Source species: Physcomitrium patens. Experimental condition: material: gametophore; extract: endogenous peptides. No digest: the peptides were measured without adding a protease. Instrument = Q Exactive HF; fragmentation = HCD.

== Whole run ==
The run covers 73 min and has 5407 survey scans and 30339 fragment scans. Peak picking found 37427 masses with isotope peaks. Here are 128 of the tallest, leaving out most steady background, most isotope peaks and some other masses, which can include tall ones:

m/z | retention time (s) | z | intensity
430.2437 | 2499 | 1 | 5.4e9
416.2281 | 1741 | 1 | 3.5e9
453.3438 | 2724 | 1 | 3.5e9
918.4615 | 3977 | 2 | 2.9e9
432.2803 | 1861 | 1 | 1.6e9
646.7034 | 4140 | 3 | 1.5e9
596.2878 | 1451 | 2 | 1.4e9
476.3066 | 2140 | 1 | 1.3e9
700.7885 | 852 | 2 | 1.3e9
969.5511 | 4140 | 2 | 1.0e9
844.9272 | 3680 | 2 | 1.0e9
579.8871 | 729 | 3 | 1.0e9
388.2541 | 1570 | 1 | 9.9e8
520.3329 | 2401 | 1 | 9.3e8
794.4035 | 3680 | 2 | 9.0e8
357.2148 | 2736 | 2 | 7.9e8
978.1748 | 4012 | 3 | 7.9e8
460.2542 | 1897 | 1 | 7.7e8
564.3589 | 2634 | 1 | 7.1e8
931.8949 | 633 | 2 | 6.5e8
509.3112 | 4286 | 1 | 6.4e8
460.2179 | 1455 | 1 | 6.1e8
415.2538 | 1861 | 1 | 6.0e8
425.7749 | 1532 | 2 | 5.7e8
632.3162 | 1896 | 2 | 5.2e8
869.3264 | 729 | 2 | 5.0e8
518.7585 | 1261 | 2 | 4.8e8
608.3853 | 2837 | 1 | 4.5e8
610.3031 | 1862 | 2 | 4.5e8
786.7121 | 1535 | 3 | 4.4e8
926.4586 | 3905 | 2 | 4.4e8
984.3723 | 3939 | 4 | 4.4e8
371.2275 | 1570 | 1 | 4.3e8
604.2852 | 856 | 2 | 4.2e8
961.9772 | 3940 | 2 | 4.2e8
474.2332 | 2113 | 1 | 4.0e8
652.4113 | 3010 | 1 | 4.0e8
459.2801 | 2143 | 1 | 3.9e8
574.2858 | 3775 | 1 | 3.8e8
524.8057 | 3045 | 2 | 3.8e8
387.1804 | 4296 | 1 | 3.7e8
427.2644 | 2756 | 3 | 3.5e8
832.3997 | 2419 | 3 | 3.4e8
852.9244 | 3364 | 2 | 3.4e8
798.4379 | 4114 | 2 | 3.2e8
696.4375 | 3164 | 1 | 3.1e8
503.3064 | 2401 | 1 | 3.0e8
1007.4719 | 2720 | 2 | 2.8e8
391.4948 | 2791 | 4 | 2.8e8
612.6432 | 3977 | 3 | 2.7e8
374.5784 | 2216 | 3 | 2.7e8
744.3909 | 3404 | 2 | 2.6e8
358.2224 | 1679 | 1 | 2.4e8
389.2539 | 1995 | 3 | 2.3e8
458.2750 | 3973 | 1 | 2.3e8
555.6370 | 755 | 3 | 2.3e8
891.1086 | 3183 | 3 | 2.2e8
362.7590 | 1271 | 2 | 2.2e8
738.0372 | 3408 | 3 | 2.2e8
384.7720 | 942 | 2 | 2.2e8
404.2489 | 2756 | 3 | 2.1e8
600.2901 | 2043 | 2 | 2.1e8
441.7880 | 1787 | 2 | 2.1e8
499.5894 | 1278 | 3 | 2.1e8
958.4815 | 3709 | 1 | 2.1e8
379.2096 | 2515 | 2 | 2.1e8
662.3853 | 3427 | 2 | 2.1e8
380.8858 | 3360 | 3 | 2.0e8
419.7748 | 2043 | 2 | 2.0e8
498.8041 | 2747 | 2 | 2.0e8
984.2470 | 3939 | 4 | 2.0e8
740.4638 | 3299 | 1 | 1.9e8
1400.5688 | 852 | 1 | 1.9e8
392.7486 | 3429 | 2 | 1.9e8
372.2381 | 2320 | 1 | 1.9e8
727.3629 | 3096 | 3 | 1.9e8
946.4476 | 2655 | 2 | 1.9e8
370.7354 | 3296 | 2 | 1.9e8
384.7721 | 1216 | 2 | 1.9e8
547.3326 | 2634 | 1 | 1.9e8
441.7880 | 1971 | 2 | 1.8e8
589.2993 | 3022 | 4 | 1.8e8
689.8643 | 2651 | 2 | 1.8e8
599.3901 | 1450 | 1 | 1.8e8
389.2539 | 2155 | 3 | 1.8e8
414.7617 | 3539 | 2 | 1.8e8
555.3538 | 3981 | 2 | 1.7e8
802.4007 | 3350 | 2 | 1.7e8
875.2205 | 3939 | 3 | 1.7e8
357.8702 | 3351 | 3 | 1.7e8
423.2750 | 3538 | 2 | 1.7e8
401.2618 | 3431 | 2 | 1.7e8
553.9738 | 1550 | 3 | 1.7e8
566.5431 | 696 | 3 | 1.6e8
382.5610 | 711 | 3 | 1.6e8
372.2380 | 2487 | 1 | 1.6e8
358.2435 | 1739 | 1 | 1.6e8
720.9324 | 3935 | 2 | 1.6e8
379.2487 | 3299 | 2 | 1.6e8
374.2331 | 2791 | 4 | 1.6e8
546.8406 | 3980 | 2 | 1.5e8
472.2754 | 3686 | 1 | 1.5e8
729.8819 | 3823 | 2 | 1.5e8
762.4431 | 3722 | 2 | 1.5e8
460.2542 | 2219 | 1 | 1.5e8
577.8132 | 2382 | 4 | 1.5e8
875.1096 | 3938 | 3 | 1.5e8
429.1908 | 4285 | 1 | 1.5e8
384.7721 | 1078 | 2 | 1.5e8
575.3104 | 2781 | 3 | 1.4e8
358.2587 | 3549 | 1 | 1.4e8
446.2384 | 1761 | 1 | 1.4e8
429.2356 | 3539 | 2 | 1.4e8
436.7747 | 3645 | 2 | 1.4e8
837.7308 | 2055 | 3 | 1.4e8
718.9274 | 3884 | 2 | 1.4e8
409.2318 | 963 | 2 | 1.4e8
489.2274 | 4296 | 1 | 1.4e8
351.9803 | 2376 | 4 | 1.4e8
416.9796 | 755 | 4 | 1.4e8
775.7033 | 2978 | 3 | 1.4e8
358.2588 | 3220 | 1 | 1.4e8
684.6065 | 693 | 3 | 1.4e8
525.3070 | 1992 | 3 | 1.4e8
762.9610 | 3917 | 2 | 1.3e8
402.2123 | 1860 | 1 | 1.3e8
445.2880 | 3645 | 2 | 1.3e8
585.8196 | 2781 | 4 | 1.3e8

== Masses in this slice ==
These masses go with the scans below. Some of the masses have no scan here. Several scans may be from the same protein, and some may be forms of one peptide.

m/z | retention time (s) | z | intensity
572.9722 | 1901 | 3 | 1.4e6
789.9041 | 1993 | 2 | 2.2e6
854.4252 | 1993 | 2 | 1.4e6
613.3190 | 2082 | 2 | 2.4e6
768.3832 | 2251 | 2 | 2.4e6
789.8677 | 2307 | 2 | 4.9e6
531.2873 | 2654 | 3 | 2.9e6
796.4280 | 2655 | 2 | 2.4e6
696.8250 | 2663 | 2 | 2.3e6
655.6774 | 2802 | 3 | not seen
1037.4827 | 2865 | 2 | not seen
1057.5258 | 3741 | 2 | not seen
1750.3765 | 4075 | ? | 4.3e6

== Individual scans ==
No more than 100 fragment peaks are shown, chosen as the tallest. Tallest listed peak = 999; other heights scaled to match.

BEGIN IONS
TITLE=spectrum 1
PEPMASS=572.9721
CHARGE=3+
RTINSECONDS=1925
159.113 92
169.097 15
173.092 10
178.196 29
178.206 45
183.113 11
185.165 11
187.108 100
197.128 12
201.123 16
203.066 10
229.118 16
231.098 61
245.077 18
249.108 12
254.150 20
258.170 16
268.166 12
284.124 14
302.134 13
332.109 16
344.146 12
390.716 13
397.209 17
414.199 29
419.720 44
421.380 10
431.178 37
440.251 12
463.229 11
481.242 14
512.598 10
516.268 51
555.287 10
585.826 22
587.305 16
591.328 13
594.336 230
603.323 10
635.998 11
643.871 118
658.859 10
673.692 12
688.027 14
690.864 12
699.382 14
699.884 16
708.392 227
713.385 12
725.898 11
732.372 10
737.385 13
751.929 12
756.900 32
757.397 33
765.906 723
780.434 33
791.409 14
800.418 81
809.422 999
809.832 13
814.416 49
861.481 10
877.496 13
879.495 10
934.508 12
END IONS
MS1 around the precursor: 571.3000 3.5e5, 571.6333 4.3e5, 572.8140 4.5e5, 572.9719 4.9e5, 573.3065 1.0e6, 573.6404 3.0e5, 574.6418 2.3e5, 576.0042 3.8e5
Matched peaks: {"y15++": 809.422, "y14++": 765.906, "y11++": 594.336, "y13++": 708.392, "y12++": 643.871, "b2": 187.108, "a2": 159.113, "y15-H2O++": 800.418, "b4": 431.178, "y14-NH3++": 757.397, "y7": 780.434, "y14-H2O++": 756.900, "y4": 414.199, "y11-NH3++": 585.826, "internal DE": 245.077, "internal SDE": 332.109, "internal EV": 229.118, "y13-NH3++": 699.884, "internal EV-CO": 201.123, "b2-H2O": 169.097, "b3-H2O": 284.124, "y13-H2O++": 699.382, "y8": 877.496, "b3": 302.134, "internal VP": 197.128, "internal DEV": 344.146, "y9": 934.508, "y2-NH3": 203.066}
Suggested sequence: VSDEVPRGPPIRPPNS
Confidence in the match: 0.99

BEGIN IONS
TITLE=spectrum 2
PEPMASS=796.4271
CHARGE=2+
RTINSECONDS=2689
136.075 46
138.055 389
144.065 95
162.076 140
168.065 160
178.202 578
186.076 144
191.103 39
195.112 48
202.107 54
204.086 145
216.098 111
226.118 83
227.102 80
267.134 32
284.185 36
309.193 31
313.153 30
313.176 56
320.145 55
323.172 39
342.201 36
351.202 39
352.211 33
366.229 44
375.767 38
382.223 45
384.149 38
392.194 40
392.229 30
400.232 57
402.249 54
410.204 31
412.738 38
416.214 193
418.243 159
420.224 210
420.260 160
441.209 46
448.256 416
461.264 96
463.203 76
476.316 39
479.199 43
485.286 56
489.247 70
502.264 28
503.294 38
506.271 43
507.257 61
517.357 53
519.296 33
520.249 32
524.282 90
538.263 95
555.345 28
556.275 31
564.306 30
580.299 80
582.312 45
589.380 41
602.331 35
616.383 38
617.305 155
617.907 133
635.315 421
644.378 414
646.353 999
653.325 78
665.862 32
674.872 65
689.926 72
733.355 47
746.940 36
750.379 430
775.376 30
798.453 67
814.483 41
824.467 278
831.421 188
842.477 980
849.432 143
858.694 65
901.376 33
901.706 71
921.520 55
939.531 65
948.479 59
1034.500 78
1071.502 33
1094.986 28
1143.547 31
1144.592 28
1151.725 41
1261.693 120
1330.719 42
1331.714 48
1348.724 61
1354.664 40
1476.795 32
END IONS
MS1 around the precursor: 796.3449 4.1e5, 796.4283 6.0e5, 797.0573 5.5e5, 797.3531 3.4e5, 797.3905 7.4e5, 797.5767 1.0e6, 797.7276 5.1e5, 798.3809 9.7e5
Matched peaks: {"b9": 842.477, "y7": 750.379, "y6-H2O": 635.315, "b5": 448.256, "b7": 644.378, "b9-H2O": 824.467, "internal PPPQ": 420.224, "a5": 420.260, "b13": 1261.693, "y5-H2O": 538.263, "y2-H2O": 226.118, "y2-NH3": 227.102, "y6": 653.325, "b10": 939.531, "internal PPPQS": 507.257, "b14": 1348.724, "y9": 948.479, "b10-H2O": 921.520, "b14-H2O M+1": 1331.714, "b2": 195.112, "y7-NH3": 733.355, "y4-H2O": 441.209, "b14-H2O": 1330.719, "a9": 814.483, "internal PPQ": 323.172, "internal PPGV": 351.202, "a7": 616.383, "b15": 1476.795, "internal PPQS": 410.204, "y5": 556.275, "y3-H2O": 313.153, "y11": 1144.592}
Suggested sequence: PPPGVPVPTPPPQSQP
Confidence in the match: 0.99

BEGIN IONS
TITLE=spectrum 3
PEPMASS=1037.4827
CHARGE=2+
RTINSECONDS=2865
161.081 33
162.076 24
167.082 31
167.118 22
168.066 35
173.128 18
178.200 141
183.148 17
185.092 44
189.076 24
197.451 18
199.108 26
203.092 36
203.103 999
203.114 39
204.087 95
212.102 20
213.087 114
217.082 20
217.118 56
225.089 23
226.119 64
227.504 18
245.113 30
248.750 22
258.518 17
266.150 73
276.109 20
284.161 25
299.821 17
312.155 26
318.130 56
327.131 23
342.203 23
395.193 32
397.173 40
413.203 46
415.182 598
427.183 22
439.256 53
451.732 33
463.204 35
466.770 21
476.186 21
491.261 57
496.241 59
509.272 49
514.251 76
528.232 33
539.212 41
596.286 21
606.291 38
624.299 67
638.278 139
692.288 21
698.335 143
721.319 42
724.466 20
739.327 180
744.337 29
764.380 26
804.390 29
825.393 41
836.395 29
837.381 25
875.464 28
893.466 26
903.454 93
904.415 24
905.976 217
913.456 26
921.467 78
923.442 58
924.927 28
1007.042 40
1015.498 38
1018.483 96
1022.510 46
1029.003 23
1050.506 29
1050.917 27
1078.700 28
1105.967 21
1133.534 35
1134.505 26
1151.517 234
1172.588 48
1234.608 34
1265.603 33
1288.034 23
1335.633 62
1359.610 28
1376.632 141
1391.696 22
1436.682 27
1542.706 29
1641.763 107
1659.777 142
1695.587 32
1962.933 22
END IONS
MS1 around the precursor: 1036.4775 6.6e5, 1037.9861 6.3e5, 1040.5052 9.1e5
Matched peaks: {"y2": 203.103, "y4": 415.182, "b11": 1151.517, "b7": 739.327, "y7": 698.335, "b16": 1659.777, "b13": 1376.632, "b6": 638.278, "b2": 213.087, "b16-H2O": 1641.763, "b10-H2O": 1018.483, "y5": 514.251, "internal PSV-H2O": 266.150, "internal PNPDVT": 624.299, "internal PQ": 226.119, "y13": 1335.633, "y5-H2O": 496.241, "y9": 923.442, "y3": 318.130, "internal PQPSV": 509.272, "internal PDVT": 413.203, "a2": 185.092, "b7-H2O": 721.319, "b5": 539.212, "y4-H2O": 397.173, "b15-H2O": 1542.706, "b13-NH3": 1359.610, "y14": 1436.682, "internal TP": 199.108, "internal PDV": 312.155, "b11-NH3": 1134.505, "internal PSV": 284.161, "b3": 327.131, "internal PN": 212.102}
Suggested sequence: DPNPDVTPSIDPQPSVPDPS
Confidence in the match: 0.99

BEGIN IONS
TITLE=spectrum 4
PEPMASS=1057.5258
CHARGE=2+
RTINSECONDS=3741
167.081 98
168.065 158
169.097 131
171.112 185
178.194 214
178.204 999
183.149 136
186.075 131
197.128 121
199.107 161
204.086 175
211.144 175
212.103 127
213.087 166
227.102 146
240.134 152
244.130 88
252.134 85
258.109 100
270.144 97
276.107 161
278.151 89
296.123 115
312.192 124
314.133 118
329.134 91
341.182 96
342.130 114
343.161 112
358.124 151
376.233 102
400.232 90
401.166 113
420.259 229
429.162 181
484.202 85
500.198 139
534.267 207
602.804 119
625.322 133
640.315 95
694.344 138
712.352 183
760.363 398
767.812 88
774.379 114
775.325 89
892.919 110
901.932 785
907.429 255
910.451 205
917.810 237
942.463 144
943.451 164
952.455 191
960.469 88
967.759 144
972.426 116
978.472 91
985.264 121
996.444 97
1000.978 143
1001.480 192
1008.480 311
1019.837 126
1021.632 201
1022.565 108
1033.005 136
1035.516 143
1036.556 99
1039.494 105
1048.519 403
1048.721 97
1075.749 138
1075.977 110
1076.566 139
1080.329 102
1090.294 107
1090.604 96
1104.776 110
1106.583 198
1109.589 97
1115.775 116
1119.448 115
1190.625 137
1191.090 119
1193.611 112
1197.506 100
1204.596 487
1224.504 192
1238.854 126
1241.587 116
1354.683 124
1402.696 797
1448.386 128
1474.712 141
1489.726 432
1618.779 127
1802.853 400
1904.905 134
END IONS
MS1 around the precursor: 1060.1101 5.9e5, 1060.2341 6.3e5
Matched peaks: {"y12": 1402.696, "y16++": 901.932, "y10": 1204.596, "y13": 1489.726, "parent-H2O++": 1048.519, "y16": 1802.853, "y6": 760.363, "y8": 1008.480, "y7": 907.429, "y4": 534.267, "b9": 910.451, "b11": 1106.583, "y18++ M+1": 1001.480, "y17++": 952.455, "internal PT-CO": 171.112, "b7": 712.352, "b2": 211.144, "y2-H2O": 213.087, "y17-H2O++": 943.451, "internal PT": 199.107, "internal PE": 227.102, "y18++": 1000.978, "b7-H2O": 694.344, "a2": 183.149, "b6": 625.322, "y14": 1618.779, "b3": 312.192, "b13": 1354.683, "internal PV": 197.128, "y10++": 602.804, "internal PSE": 314.133, "internal PSE-H2O": 296.123, "internal PSES": 401.166, "y16-H2O++": 892.919}
Suggested sequence: LPTPSESPTPVTFPEFRPD
Confidence in the match: 0.99

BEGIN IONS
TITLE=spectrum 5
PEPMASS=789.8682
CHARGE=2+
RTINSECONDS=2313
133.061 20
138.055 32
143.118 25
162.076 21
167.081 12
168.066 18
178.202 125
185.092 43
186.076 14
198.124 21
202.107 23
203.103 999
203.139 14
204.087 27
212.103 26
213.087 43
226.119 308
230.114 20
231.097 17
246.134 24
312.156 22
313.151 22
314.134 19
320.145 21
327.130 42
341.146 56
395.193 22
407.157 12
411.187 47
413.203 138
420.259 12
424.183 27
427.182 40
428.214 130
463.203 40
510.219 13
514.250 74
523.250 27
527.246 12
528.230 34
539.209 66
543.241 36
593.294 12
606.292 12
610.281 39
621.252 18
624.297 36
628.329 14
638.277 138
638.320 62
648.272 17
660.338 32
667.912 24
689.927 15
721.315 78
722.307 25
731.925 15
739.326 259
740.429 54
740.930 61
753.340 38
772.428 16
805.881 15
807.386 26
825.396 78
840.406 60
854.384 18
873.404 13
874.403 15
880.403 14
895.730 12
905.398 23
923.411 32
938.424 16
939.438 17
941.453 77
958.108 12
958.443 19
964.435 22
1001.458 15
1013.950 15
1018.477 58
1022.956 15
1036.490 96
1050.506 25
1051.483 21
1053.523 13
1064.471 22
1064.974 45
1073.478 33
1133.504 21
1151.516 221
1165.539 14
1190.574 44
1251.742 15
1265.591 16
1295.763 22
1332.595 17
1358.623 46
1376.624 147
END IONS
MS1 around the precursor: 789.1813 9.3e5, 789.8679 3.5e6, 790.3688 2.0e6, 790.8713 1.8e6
Compared with scan 3, the neutral mass is about 495.23 Da lighter. The peaks in common include scan 3's b2, b3, b5, b6, b7, b11, b13 and y2. Moved by the same mass: scan 3's y9 to 428.214 (y4 here), y13 to 840.406 (y8 here), y14 to 941.453 (y9 here).
Matched peaks: {"y2": 203.103, "internal PQ": 226.119, "b7": 739.326, "b11": 1151.516, "b13": 1376.624, "b6": 638.277, "internal PDVT": 413.203, "y4": 428.214, "b10": 1036.490, "b7-H2O": 721.315, "y9": 941.453, "b5": 539.209, "y6-H2O": 638.320, "y8": 840.406, "b10-H2O": 1018.477, "internal DPQ": 341.146, "y4-NH3": 411.187, "b13-H2O": 1358.623, "b2": 213.087, "a2": 185.092, "b3": 327.130, "a6": 610.281, "internal PNPDVT": 624.297, "y5": 543.241, "b9": 923.411, "b4": 424.183, "internal PNPDV": 523.250, "internal PN": 212.103, "b9-H2O": 905.398, "y3-H2O": 313.151, "internal PDV": 312.156, "b11-H2O": 1133.504, "internal PQ-CO": 198.124, "y3-NH3": 314.134, "b6-NH3": 621.252, "b4-NH3": 407.157}
Suggested sequence: DPNPDVTPSIDPQPS
Confidence in the match: 0.99

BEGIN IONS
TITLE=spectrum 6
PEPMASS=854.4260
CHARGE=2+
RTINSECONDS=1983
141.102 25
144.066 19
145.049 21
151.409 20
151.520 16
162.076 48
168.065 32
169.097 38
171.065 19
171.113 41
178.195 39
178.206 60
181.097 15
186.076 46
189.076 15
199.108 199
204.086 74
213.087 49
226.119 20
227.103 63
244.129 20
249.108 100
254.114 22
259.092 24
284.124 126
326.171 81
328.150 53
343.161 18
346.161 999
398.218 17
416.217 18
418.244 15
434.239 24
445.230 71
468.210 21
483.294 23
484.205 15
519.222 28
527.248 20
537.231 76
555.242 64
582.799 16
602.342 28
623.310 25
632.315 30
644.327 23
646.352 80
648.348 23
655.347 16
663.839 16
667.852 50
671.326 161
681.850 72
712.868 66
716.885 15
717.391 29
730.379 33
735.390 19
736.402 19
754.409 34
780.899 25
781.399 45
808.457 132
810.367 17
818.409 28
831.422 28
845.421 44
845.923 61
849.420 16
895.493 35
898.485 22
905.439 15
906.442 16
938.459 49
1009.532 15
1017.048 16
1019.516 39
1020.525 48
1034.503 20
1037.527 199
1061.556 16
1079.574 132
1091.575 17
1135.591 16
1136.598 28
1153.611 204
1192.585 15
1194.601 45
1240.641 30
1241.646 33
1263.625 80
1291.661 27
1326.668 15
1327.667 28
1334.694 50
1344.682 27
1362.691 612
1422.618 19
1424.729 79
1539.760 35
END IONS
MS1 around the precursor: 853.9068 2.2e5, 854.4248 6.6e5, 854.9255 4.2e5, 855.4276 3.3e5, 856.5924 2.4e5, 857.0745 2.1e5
Matched peaks: {"y3": 346.161, "b14": 1362.691, "y11": 1153.611, "internal PT": 199.108, "b11": 1037.527, "y6": 671.326, "b3": 284.124, "y2": 249.108, "internal VPE": 326.171, "b13": 1263.625, "y14": 1424.729, "b6-H2O": 537.231, "b14++": 681.850, "y4": 445.230, "y14++": 712.868, "b6": 555.242, "internal PE": 227.103, "parent-H2O++ M+1": 845.923, "y3-H2O": 328.150, "a14": 1334.694, "internal PD": 213.087, "b10": 938.459, "b11-H2O M+1": 1020.525, "b16++ M+1": 781.399, "parent-H2O++": 845.421, "internal PT-CO": 171.113, "b11-H2O": 1019.516, "b2": 169.097, "y15": 1539.760, "b15++": 730.379, "y12 M+1": 1241.646, "y12": 1240.641, "b13++": 632.315, "y13": 1327.667, "b14-H2O": 1344.682, "b16++": 780.899, "a2": 141.102, "b13-H2O++": 623.310, "internal PGTKV": 483.294, "y8": 898.485, "b5": 468.210, "a6": 527.248, "internal SPGT": 343.161, "b9": 810.367, "y11-H2O": 1135.591, "internal PDPSS": 484.205, "internal PT-H2O": 181.097, "a11": 1009.532}
Suggested sequence: APDPSSPGTKVPEVPTE
Confidence in the match: 0.99

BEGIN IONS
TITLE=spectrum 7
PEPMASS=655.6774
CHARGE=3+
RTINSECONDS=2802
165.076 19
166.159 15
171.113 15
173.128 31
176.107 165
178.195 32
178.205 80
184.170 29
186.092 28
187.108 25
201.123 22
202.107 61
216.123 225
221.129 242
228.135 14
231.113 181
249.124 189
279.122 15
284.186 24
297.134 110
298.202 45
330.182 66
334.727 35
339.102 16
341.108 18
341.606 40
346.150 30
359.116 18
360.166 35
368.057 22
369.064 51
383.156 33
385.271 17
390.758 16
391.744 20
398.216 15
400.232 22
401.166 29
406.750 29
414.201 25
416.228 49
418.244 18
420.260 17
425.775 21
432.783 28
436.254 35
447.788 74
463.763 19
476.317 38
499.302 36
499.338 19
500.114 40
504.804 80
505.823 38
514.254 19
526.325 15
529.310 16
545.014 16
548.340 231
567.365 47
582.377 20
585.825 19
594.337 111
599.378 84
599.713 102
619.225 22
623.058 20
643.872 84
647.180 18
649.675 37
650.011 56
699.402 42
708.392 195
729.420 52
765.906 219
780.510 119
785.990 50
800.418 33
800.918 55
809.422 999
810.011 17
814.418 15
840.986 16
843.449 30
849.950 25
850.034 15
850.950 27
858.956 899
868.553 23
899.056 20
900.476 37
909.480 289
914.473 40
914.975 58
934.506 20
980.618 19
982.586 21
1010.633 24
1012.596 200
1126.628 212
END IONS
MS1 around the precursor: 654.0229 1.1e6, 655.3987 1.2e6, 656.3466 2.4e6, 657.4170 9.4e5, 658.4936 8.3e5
Compared with scan 1, the neutral mass is about 248.12 Da heavier. Recurring here: that scan's y4, y9, y11++, y12++, y13++, y14++ and y15++.
Matched peaks: {"y15++": 809.422, "y16++": 858.956, "y17++": 909.480, "a2": 221.129, "y14++": 765.906, "y13++": 708.392, "b2": 249.124, "b2-H2O": 231.113, "y11++": 594.337, "y12++": 643.872, "b3-H2O": 330.182, "parent-H2O+++ M+1": 650.011, "y15-H2O++ M+1": 800.918, "parent-H2O+++": 649.675, "y17-H2O++": 900.476, "y15-H2O++": 800.418, "internal TV-CO": 173.128, "y4": 414.201, "y16-H2O++": 849.950, "internal VS": 187.108, "internal TV": 201.123, "y9": 934.506, "y11-NH3++": 585.825}
Suggested sequence: FTVSDEVPRGPPIRPPNS
Confidence in the match: 0.99

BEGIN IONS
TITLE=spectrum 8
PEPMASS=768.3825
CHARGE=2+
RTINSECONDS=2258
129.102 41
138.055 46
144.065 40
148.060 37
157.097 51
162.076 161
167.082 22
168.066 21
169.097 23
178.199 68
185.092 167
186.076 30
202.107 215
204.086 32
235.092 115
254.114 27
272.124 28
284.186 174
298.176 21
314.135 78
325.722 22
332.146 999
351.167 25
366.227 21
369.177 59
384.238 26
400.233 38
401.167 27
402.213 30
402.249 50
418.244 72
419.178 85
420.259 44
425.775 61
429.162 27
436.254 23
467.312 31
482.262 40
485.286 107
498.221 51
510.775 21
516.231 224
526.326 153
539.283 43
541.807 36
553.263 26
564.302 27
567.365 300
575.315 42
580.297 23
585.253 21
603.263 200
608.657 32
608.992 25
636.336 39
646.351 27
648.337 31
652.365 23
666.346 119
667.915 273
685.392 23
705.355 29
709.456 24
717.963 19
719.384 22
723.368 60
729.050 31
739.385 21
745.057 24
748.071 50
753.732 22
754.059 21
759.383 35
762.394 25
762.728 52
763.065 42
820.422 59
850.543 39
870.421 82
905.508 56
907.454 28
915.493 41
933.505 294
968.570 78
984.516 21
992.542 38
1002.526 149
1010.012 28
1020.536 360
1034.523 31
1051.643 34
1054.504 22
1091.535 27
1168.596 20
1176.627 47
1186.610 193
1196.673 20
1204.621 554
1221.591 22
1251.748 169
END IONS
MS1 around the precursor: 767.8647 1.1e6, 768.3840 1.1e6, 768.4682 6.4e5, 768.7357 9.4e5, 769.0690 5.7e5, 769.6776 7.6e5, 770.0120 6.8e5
Matched peaks: {"y3": 332.146, "b13": 1204.621, "b11": 1020.536, "b10": 933.505, "y5": 516.231, "y6": 603.263, "b13-H2O": 1186.610, "internal PS": 185.092, "b11-H2O": 1002.526, "b7": 666.346, "y2": 235.092, "y4": 419.178, "y9": 870.421, "y3-H2O": 314.135, "b9": 820.422, "internal PSPS": 369.177, "a10": 905.508, "y5-H2O": 498.221, "internal PS-CO": 157.097, "a13": 1176.627, "internal PSPGIS": 539.283, "b10-H2O": 915.493, "b5": 482.262, "a11": 992.542, "y1": 148.060, "parent-H2O++": 759.383, "b7-H2O": 648.337, "internal SPS": 272.124, "y4-H2O": 401.167, "internal SPS-H2O": 254.114, "internal PSPSPS": 553.263, "internal PS-H2O": 167.082, "y11": 1054.504, "b3": 298.176, "y6-H2O": 585.253}
Suggested sequence: LPSPSPSPGISPSPSE
Confidence in the match: 0.99

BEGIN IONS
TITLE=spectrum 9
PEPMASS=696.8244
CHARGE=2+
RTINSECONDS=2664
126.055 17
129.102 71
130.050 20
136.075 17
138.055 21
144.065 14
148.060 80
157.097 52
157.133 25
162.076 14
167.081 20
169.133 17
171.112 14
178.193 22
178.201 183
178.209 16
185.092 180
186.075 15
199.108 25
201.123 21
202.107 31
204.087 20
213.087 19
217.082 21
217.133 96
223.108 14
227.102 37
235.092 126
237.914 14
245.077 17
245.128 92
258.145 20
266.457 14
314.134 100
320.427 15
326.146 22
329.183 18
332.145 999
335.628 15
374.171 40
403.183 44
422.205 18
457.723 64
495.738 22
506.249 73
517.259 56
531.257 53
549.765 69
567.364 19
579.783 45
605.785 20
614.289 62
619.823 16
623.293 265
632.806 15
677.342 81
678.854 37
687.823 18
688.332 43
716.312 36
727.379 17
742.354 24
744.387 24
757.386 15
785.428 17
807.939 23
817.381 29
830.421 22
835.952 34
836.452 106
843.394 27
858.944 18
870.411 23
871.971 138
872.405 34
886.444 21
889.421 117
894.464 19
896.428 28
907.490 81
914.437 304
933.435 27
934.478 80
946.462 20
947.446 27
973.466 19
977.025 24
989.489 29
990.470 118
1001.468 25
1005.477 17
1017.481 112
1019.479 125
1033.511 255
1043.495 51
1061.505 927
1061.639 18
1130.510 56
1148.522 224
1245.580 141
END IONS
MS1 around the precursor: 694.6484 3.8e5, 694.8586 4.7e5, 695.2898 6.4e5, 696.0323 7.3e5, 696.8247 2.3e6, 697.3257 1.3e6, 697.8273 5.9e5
Matched peaks: {"y3": 332.145, "b9": 1061.505, "b11++": 623.293, "a9": 1033.511, "y10": 1148.522, "internal PS": 185.092, "b11": 1245.580, "y2": 235.092, "y9": 1019.479, "b8": 990.470, "b7": 889.421, "y3-H2O": 314.134, "a2": 217.133, "b2": 245.128, "b5": 677.342, "y1": 148.060, "b11-H2O++": 614.289, "y10-H2O": 1130.510, "b9++": 531.257, "internal PS-CO": 157.097, "b9-H2O": 1043.495, "b10++": 579.783, "y4": 403.183, "b3": 374.171, "internal PE": 227.102, "y7": 716.312, "y8": 872.405, "internal PE-CO": 199.108, "y9-H2O": 1001.468, "internal PEFRPD": 742.354, "b8++": 495.738, "y2-H2O": 217.082, "y1-H2O": 130.050, "internal PS-H2O": 167.081, "internal PD": 213.087, "parent-H2O++": 687.823}
Suggested sequence: FPEFRPDTAPSE
Confidence in the match: 0.99

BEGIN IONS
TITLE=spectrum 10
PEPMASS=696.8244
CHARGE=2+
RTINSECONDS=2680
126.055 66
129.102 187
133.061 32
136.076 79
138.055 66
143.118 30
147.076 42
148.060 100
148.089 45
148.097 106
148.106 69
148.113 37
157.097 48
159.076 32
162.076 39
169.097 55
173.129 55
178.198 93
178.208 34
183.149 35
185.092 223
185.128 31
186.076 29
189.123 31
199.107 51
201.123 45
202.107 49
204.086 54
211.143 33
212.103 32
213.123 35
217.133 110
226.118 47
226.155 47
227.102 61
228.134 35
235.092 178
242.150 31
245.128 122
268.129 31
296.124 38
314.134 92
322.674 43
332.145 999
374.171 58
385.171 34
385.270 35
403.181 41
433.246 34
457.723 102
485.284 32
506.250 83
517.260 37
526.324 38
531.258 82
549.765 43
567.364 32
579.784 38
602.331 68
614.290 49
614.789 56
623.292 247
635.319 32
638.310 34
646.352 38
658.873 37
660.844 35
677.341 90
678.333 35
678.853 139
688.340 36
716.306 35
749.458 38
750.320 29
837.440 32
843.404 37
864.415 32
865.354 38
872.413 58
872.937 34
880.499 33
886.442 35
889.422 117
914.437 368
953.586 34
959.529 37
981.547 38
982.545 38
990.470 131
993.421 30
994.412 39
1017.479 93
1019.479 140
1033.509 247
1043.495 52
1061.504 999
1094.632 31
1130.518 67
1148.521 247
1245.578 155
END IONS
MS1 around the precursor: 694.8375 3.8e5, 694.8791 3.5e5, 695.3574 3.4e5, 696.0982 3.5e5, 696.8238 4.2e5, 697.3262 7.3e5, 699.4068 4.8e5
Same precursor as scan 9 and at about the same time. Shared peaks include that scan's y1, y2, y3, y4, y7, y8, y9 and y10.
Matched peaks: {"y3": 332.145, "b9": 1061.504, "a9": 1033.509, "b11++": 623.292, "y10": 1148.521, "internal PS": 185.092, "y2": 235.092, "b11": 1245.578, "y9": 1019.479, "b8": 990.470, "b2": 245.128, "b7": 889.422, "a2": 217.133, "y1": 148.060, "y3-H2O": 314.134, "b5": 677.341, "b9++": 531.258, "y10-H2O": 1130.518, "internal PE": 227.102, "b3": 374.171, "y8": 872.413, "b11-NH3++": 614.789, "internal AP": 169.097, "b9-H2O": 1043.495, "internal PE-CO": 199.107, "b11-H2O++": 614.290, "internal PS-CO": 157.097, "y4": 403.181, "b10++": 579.784, "y7": 716.306, "y4-H2O": 385.171}
Suggested sequence: FPEFRPDTAPSE
Confidence in the match: 0.99

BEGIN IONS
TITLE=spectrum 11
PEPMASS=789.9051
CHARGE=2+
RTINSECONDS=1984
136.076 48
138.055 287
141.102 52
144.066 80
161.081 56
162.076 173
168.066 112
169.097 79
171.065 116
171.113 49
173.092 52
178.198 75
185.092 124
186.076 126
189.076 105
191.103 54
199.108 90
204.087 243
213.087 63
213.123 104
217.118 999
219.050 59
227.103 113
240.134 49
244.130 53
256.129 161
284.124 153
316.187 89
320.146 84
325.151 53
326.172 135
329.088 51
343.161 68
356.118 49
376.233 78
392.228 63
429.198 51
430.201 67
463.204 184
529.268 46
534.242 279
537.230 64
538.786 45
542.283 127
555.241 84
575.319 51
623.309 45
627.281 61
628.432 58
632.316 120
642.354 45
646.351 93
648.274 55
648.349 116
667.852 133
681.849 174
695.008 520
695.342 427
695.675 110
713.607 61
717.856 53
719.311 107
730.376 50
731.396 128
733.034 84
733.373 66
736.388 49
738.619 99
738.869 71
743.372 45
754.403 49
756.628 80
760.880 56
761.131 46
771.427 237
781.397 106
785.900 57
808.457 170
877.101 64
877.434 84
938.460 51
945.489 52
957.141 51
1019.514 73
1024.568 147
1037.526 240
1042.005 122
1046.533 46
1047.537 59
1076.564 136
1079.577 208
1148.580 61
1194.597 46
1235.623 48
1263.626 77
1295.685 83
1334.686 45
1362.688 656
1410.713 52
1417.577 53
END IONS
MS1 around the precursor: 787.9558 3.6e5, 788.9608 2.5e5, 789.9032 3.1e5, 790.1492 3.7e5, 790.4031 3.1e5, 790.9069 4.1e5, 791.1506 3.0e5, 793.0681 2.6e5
Against scan 6, this peptide measures about 129.04 Da lighter. Recurring here: scan 6's b6, b10, b11, b13, b13++, b14, b14++ and b15++. Moved by the same mass: scan 6's y3 to 217.118 (y2 here), y4 to 316.187 (y3 here), y6 to 542.283 (y5 here), y11 to 1024.568 (y10 here), y14 to 1295.685 (y13 here).
Matched peaks: {"y2": 217.118, "b14": 1362.688, "b11": 1037.526, "b14++": 681.849, "a3": 256.129, "b3": 284.124, "y10": 1024.568, "internal VPE": 326.172, "y5": 542.283, "b13++": 632.316, "y13++": 648.349, "parent-NH3++": 781.397, "y2-H2O": 199.108, "y3": 316.187, "b6": 555.241, "y13": 1295.685, "b2": 169.097, "b13": 1263.626, "b11-H2O": 1019.514, "internal SPGT": 343.161, "b6-H2O": 537.230, "y14": 1410.713, "a2": 141.102, "b10": 938.460, "b15++": 730.376, "a13": 1235.623, "b13-H2O++": 623.309}
Suggested sequence: APDPSSPGTKVPEVPT
Confidence in the match: 0.99

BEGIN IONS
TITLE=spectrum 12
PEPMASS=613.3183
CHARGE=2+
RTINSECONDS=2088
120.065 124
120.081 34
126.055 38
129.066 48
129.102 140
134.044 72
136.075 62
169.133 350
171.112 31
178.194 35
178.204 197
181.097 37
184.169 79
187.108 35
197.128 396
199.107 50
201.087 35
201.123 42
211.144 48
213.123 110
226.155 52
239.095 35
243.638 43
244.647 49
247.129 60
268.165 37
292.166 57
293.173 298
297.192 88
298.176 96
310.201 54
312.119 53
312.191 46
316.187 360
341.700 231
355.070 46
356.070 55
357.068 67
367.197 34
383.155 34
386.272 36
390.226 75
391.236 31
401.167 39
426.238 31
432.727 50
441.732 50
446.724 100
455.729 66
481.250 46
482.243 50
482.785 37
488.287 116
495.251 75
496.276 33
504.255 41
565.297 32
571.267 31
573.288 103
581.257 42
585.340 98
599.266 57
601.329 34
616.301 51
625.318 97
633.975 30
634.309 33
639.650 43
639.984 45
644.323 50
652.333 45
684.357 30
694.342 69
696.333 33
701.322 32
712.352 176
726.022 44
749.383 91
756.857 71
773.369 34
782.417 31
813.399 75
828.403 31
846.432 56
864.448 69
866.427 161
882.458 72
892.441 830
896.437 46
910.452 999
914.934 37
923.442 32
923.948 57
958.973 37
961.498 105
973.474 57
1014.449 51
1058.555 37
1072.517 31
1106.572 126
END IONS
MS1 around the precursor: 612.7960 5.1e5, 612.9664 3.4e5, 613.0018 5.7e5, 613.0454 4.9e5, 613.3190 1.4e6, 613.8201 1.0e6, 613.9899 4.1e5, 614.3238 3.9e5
Compared with scan 4, the neutral mass is about 888.41 Da lighter. The peaks in common include scan 4's b2, b3, b6, b7, b9 and b11. Shifted by that mass: scan 4's y8 to 120.065 (y1 here), y10 to 316.187 (y3 here).
Matched peaks: {"b9": 910.452, "b9-H2O": 892.441, "y3": 316.187, "b7": 712.352, "b11": 1106.572, "y1": 120.065, "b6": 625.318, "y3-H2O": 298.176, "a9": 882.458, "b7-H2O": 694.342, "internal PTPSES": 599.266, "b2": 211.144, "b3": 312.191, "y9-H2O": 896.437, "y2-H2O": 201.123, "internal PSES": 401.167, "b5": 496.276, "b4-H2O": 391.236, "a7": 684.357}
Suggested sequence: LPTPSESPTPVT
Confidence in the match: 0.99
Apparently also in the isolation window: VPPPPPPPPPPEEPAKPP, charge 3, m/z 613.00; its peaks: b2 197.128, y2 213.123, b5 488.287, b6 585.340, y8 864.448, y9 961.498, y10 1058.555

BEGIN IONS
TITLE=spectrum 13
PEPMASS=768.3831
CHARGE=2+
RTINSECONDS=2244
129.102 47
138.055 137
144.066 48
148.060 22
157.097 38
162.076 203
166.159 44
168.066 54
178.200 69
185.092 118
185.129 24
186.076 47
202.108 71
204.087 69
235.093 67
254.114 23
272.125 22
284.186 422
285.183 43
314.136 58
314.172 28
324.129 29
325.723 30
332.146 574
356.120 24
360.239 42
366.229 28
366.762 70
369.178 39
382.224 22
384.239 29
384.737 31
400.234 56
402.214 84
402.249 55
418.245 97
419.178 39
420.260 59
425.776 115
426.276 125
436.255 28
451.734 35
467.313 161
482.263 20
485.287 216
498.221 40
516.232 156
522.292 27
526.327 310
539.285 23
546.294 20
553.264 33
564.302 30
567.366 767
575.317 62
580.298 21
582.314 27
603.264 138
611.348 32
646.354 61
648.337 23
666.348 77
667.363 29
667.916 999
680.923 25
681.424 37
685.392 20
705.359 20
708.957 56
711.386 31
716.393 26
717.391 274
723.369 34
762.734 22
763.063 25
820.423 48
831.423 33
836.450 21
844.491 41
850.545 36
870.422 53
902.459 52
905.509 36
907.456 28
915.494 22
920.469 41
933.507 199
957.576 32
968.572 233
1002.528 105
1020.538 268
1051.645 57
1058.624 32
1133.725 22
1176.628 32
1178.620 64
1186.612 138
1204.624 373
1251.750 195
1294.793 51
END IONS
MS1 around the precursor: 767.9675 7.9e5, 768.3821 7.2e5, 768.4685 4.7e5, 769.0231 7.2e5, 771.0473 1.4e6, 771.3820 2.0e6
The same precursor as scan 8 and at about the same time. Recurring here: scan 8's b13, y1, y2, y3, y4, y5, y6 and y9.
Matched peaks: {"y3": 332.146, "b13": 1204.624, "b11": 1020.538, "b10": 933.507, "y5": 516.232, "y6": 603.264, "b13-H2O": 1186.612, "b11-H2O": 1002.528, "b7": 666.348, "y2": 235.093, "y3-H2O": 314.136, "y9": 870.422, "b9": 820.423, "y5-H2O": 498.221, "y4": 419.178, "internal PSPS": 369.178, "a10": 905.509, "internal PSPSPS": 553.264, "a13": 1176.628, "internal PSPGIS": 539.285, "internal SPS-H2O": 254.114, "b7-H2O": 648.337, "b10-H2O": 915.494, "internal SPS": 272.125, "y1": 148.060, "b5": 482.263}
Suggested sequence: LPSPSPSPGISPSPSE
Confidence in the match: 0.99

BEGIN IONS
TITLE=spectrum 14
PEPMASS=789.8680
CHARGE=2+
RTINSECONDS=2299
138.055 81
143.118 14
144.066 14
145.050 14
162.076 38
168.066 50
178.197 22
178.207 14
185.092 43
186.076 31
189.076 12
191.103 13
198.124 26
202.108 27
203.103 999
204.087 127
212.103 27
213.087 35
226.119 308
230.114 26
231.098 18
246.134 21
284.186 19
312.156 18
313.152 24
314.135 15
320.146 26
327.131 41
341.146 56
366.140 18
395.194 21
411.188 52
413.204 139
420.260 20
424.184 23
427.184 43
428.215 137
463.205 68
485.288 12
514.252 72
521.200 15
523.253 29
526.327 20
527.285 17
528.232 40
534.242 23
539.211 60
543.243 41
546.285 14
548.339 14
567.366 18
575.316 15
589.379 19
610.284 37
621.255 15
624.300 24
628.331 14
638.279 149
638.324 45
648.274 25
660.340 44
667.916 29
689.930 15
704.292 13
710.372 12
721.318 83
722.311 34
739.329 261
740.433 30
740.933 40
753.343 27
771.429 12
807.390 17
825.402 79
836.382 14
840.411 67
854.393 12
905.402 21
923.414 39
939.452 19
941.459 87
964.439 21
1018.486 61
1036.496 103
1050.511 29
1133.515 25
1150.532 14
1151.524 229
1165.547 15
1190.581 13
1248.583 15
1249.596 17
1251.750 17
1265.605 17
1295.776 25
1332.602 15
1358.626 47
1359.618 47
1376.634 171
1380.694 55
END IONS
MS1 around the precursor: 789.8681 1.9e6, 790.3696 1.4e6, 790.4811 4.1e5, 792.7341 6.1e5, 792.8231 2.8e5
Same precursor as scan 5 and at about the same time. Recurring here: that scan's b10, b11, b13, y2, y4, y5, y8 and y9.
Matched peaks: {"y2": 203.103, "internal PQ": 226.119, "b7": 739.329, "b11": 1151.524, "b13": 1376.634, "b6": 638.279, "internal PDVT": 413.204, "y4": 428.215, "b10": 1036.496, "y9": 941.459, "b7-H2O": 721.318, "y8": 840.411, "b10-H2O": 1018.486, "b5": 539.211, "internal DPQ": 341.146, "y4-NH3": 411.188, "b13-NH3": 1359.618, "b13-H2O": 1358.626, "a2": 185.092, "b3": 327.131, "y5": 543.243, "b9": 923.414, "a6": 610.284, "b2": 213.087, "internal PNPDV": 523.253, "internal PN": 212.103, "internal PQ-CO": 198.124, "b11-H2O": 1133.515, "y3-H2O": 313.152, "internal PNPDVT": 624.300, "b4": 424.184, "b9-H2O": 905.402, "internal PDV": 312.156, "b12 M+1": 1249.596, "y3-NH3": 314.135, "b5-H2O": 521.200, "b6-NH3": 621.255, "b12": 1248.583, "b8": 836.382}
Suggested sequence: DPNPDVTPSIDPQPS
Confidence in the match: 0.99

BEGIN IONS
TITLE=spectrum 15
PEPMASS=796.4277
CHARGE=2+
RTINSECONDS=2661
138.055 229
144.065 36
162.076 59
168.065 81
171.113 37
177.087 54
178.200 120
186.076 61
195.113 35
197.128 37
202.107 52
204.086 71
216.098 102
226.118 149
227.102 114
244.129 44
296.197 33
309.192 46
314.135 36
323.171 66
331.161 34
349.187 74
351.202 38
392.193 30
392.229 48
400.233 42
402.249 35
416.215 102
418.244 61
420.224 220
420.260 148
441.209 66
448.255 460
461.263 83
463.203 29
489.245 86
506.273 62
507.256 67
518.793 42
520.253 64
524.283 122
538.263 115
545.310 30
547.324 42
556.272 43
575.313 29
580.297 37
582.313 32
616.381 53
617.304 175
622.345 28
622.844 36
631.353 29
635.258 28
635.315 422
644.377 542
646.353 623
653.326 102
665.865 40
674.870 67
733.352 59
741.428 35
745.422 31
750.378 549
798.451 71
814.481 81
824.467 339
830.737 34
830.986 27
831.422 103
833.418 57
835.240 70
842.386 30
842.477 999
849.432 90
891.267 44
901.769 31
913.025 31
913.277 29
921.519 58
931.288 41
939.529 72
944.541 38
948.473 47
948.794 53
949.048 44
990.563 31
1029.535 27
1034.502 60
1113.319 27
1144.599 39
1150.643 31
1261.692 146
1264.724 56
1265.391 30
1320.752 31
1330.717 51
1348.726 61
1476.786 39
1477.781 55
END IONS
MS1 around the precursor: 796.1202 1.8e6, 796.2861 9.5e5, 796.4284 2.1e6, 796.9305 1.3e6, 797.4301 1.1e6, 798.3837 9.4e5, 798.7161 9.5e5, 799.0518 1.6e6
The same precursor as scan 2 and at about the same time. Recurring here: that scan's b13, b14, b15, y5, y6, y7, y9 and y11.
Matched peaks: {"b9": 842.477, "y7": 750.378, "b7": 644.377, "b5": 448.255, "y6-H2O": 635.315, "b9-H2O": 824.467, "internal PPPQ": 420.224, "y2-H2O": 226.118, "a5": 420.260, "b13": 1261.692, "y5-H2O": 538.263, "y2-NH3": 227.102, "y6": 653.326, "internal QS": 216.098, "a9": 814.481, "b4": 349.187, "b10": 939.529, "internal PPPQS": 507.256, "y4-H2O": 441.209, "internal PPQ": 323.171, "b14": 1348.726, "y7-NH3": 733.352, "b10-H2O": 921.519, "y8-H2O": 833.418, "y15-NH3": 1477.781, "a7": 616.381, "b14-H2O": 1330.717, "y9": 948.473, "y2": 244.129, "y5": 556.272, "internal PPGVPV": 547.324, "y11": 1144.599, "b15": 1476.786, "internal PPGV": 351.202, "internal VP": 197.128, "y3-NH3": 314.135, "b8": 741.428, "b2": 195.113, "y3": 331.161, "internal VPV": 296.197, "b6": 545.310, "y10-H2O": 1029.535}
Suggested sequence: PPPGVPVPTPPPQSQP
Confidence in the match: 0.99

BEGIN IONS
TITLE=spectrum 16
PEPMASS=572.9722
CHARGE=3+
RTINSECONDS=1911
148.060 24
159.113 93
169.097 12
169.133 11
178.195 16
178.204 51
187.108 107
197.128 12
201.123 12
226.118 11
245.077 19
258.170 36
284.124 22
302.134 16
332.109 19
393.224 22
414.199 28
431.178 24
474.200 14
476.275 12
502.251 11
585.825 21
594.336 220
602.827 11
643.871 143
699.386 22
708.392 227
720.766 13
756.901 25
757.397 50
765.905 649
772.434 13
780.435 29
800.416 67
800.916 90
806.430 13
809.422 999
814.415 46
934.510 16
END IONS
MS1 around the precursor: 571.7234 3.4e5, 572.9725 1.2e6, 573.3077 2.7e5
The same precursor as scan 1 and at about the same time. Recurring here: that scan's y4, y7, y9, y11++, y12++, y13++, y14++ and y15++.
Matched peaks: {"y15++": 809.422, "y14++": 765.905, "y13++": 708.392, "y11++": 594.336, "y12++": 643.871, "b2": 187.108, "a2": 159.113, "y15-H2O++ M+1": 800.916, "y15-H2O++": 800.416, "y14-NH3++": 757.397, "y7": 780.435, "y4": 414.199, "y14-H2O++": 756.901, "b4": 431.178, "y13-H2O++": 699.386, "b3-H2O": 284.124, "y11-NH3++": 585.825, "internal SDE": 332.109, "internal DE": 245.077, "y9": 934.510, "b3": 302.134, "b15++": 806.430, "internal VP": 197.128, "b2-H2O": 169.097, "internal VP-CO": 169.133}
Suggested sequence: VSDEVPRGPPIRPPNS
Confidence in the match: 0.99

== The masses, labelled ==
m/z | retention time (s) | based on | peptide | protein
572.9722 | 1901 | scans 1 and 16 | VSDEVPRGPPIRPPNS | Uncharacterized protein (A0A2K1IN77)
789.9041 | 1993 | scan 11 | APDPSSPGTKVPEVPT | Uncharacterized protein (A0A2K1IN77)
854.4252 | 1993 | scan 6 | APDPSSPGTKVPEVPTE | Uncharacterized protein (A0A2K1IN77)
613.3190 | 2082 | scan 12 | LPTPSESPTPVT | Uncharacterized protein (A0A2K1IN77)
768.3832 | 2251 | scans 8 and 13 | LPSPSPSPGISPSPSE | Uncharacterized protein (A0A2K1IN77)
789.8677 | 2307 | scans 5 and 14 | DPNPDVTPSIDPQPS | Uncharacterized protein (A0A2K1IN77)
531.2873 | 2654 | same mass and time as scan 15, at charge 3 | PPPGVPVPTPPPQSQP | Uncharacterized protein (A0A2K1IN77)
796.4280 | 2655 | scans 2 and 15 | PPPGVPVPTPPPQSQP | Uncharacterized protein (A0A2K1IN77)
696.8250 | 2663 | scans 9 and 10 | FPEFRPDTAPSE | Uncharacterized protein (A0A2K1IN77)
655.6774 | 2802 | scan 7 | FTVSDEVPRGPPIRPPNS | Uncharacterized protein (A0A2K1IN77)
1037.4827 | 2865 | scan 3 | DPNPDVTPSIDPQPSVPDPS | Uncharacterized protein (A0A2K1IN77)
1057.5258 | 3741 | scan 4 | LPTPSESPTPVTFPEFRPD | Uncharacterized protein (A0A2K1IN77)
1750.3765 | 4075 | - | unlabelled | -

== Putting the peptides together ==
- Scans 1, 2, 3, 4, 5, 6, 7, 8, 9, 10, 11, 12, 13, 14, 15 and 16: 11 peptides of Uncharacterized protein (LOC112275091, A0A2K1IN77). These scans cover residues 119-179, 222-237, 255-272 and 276-291 of its 384 residues.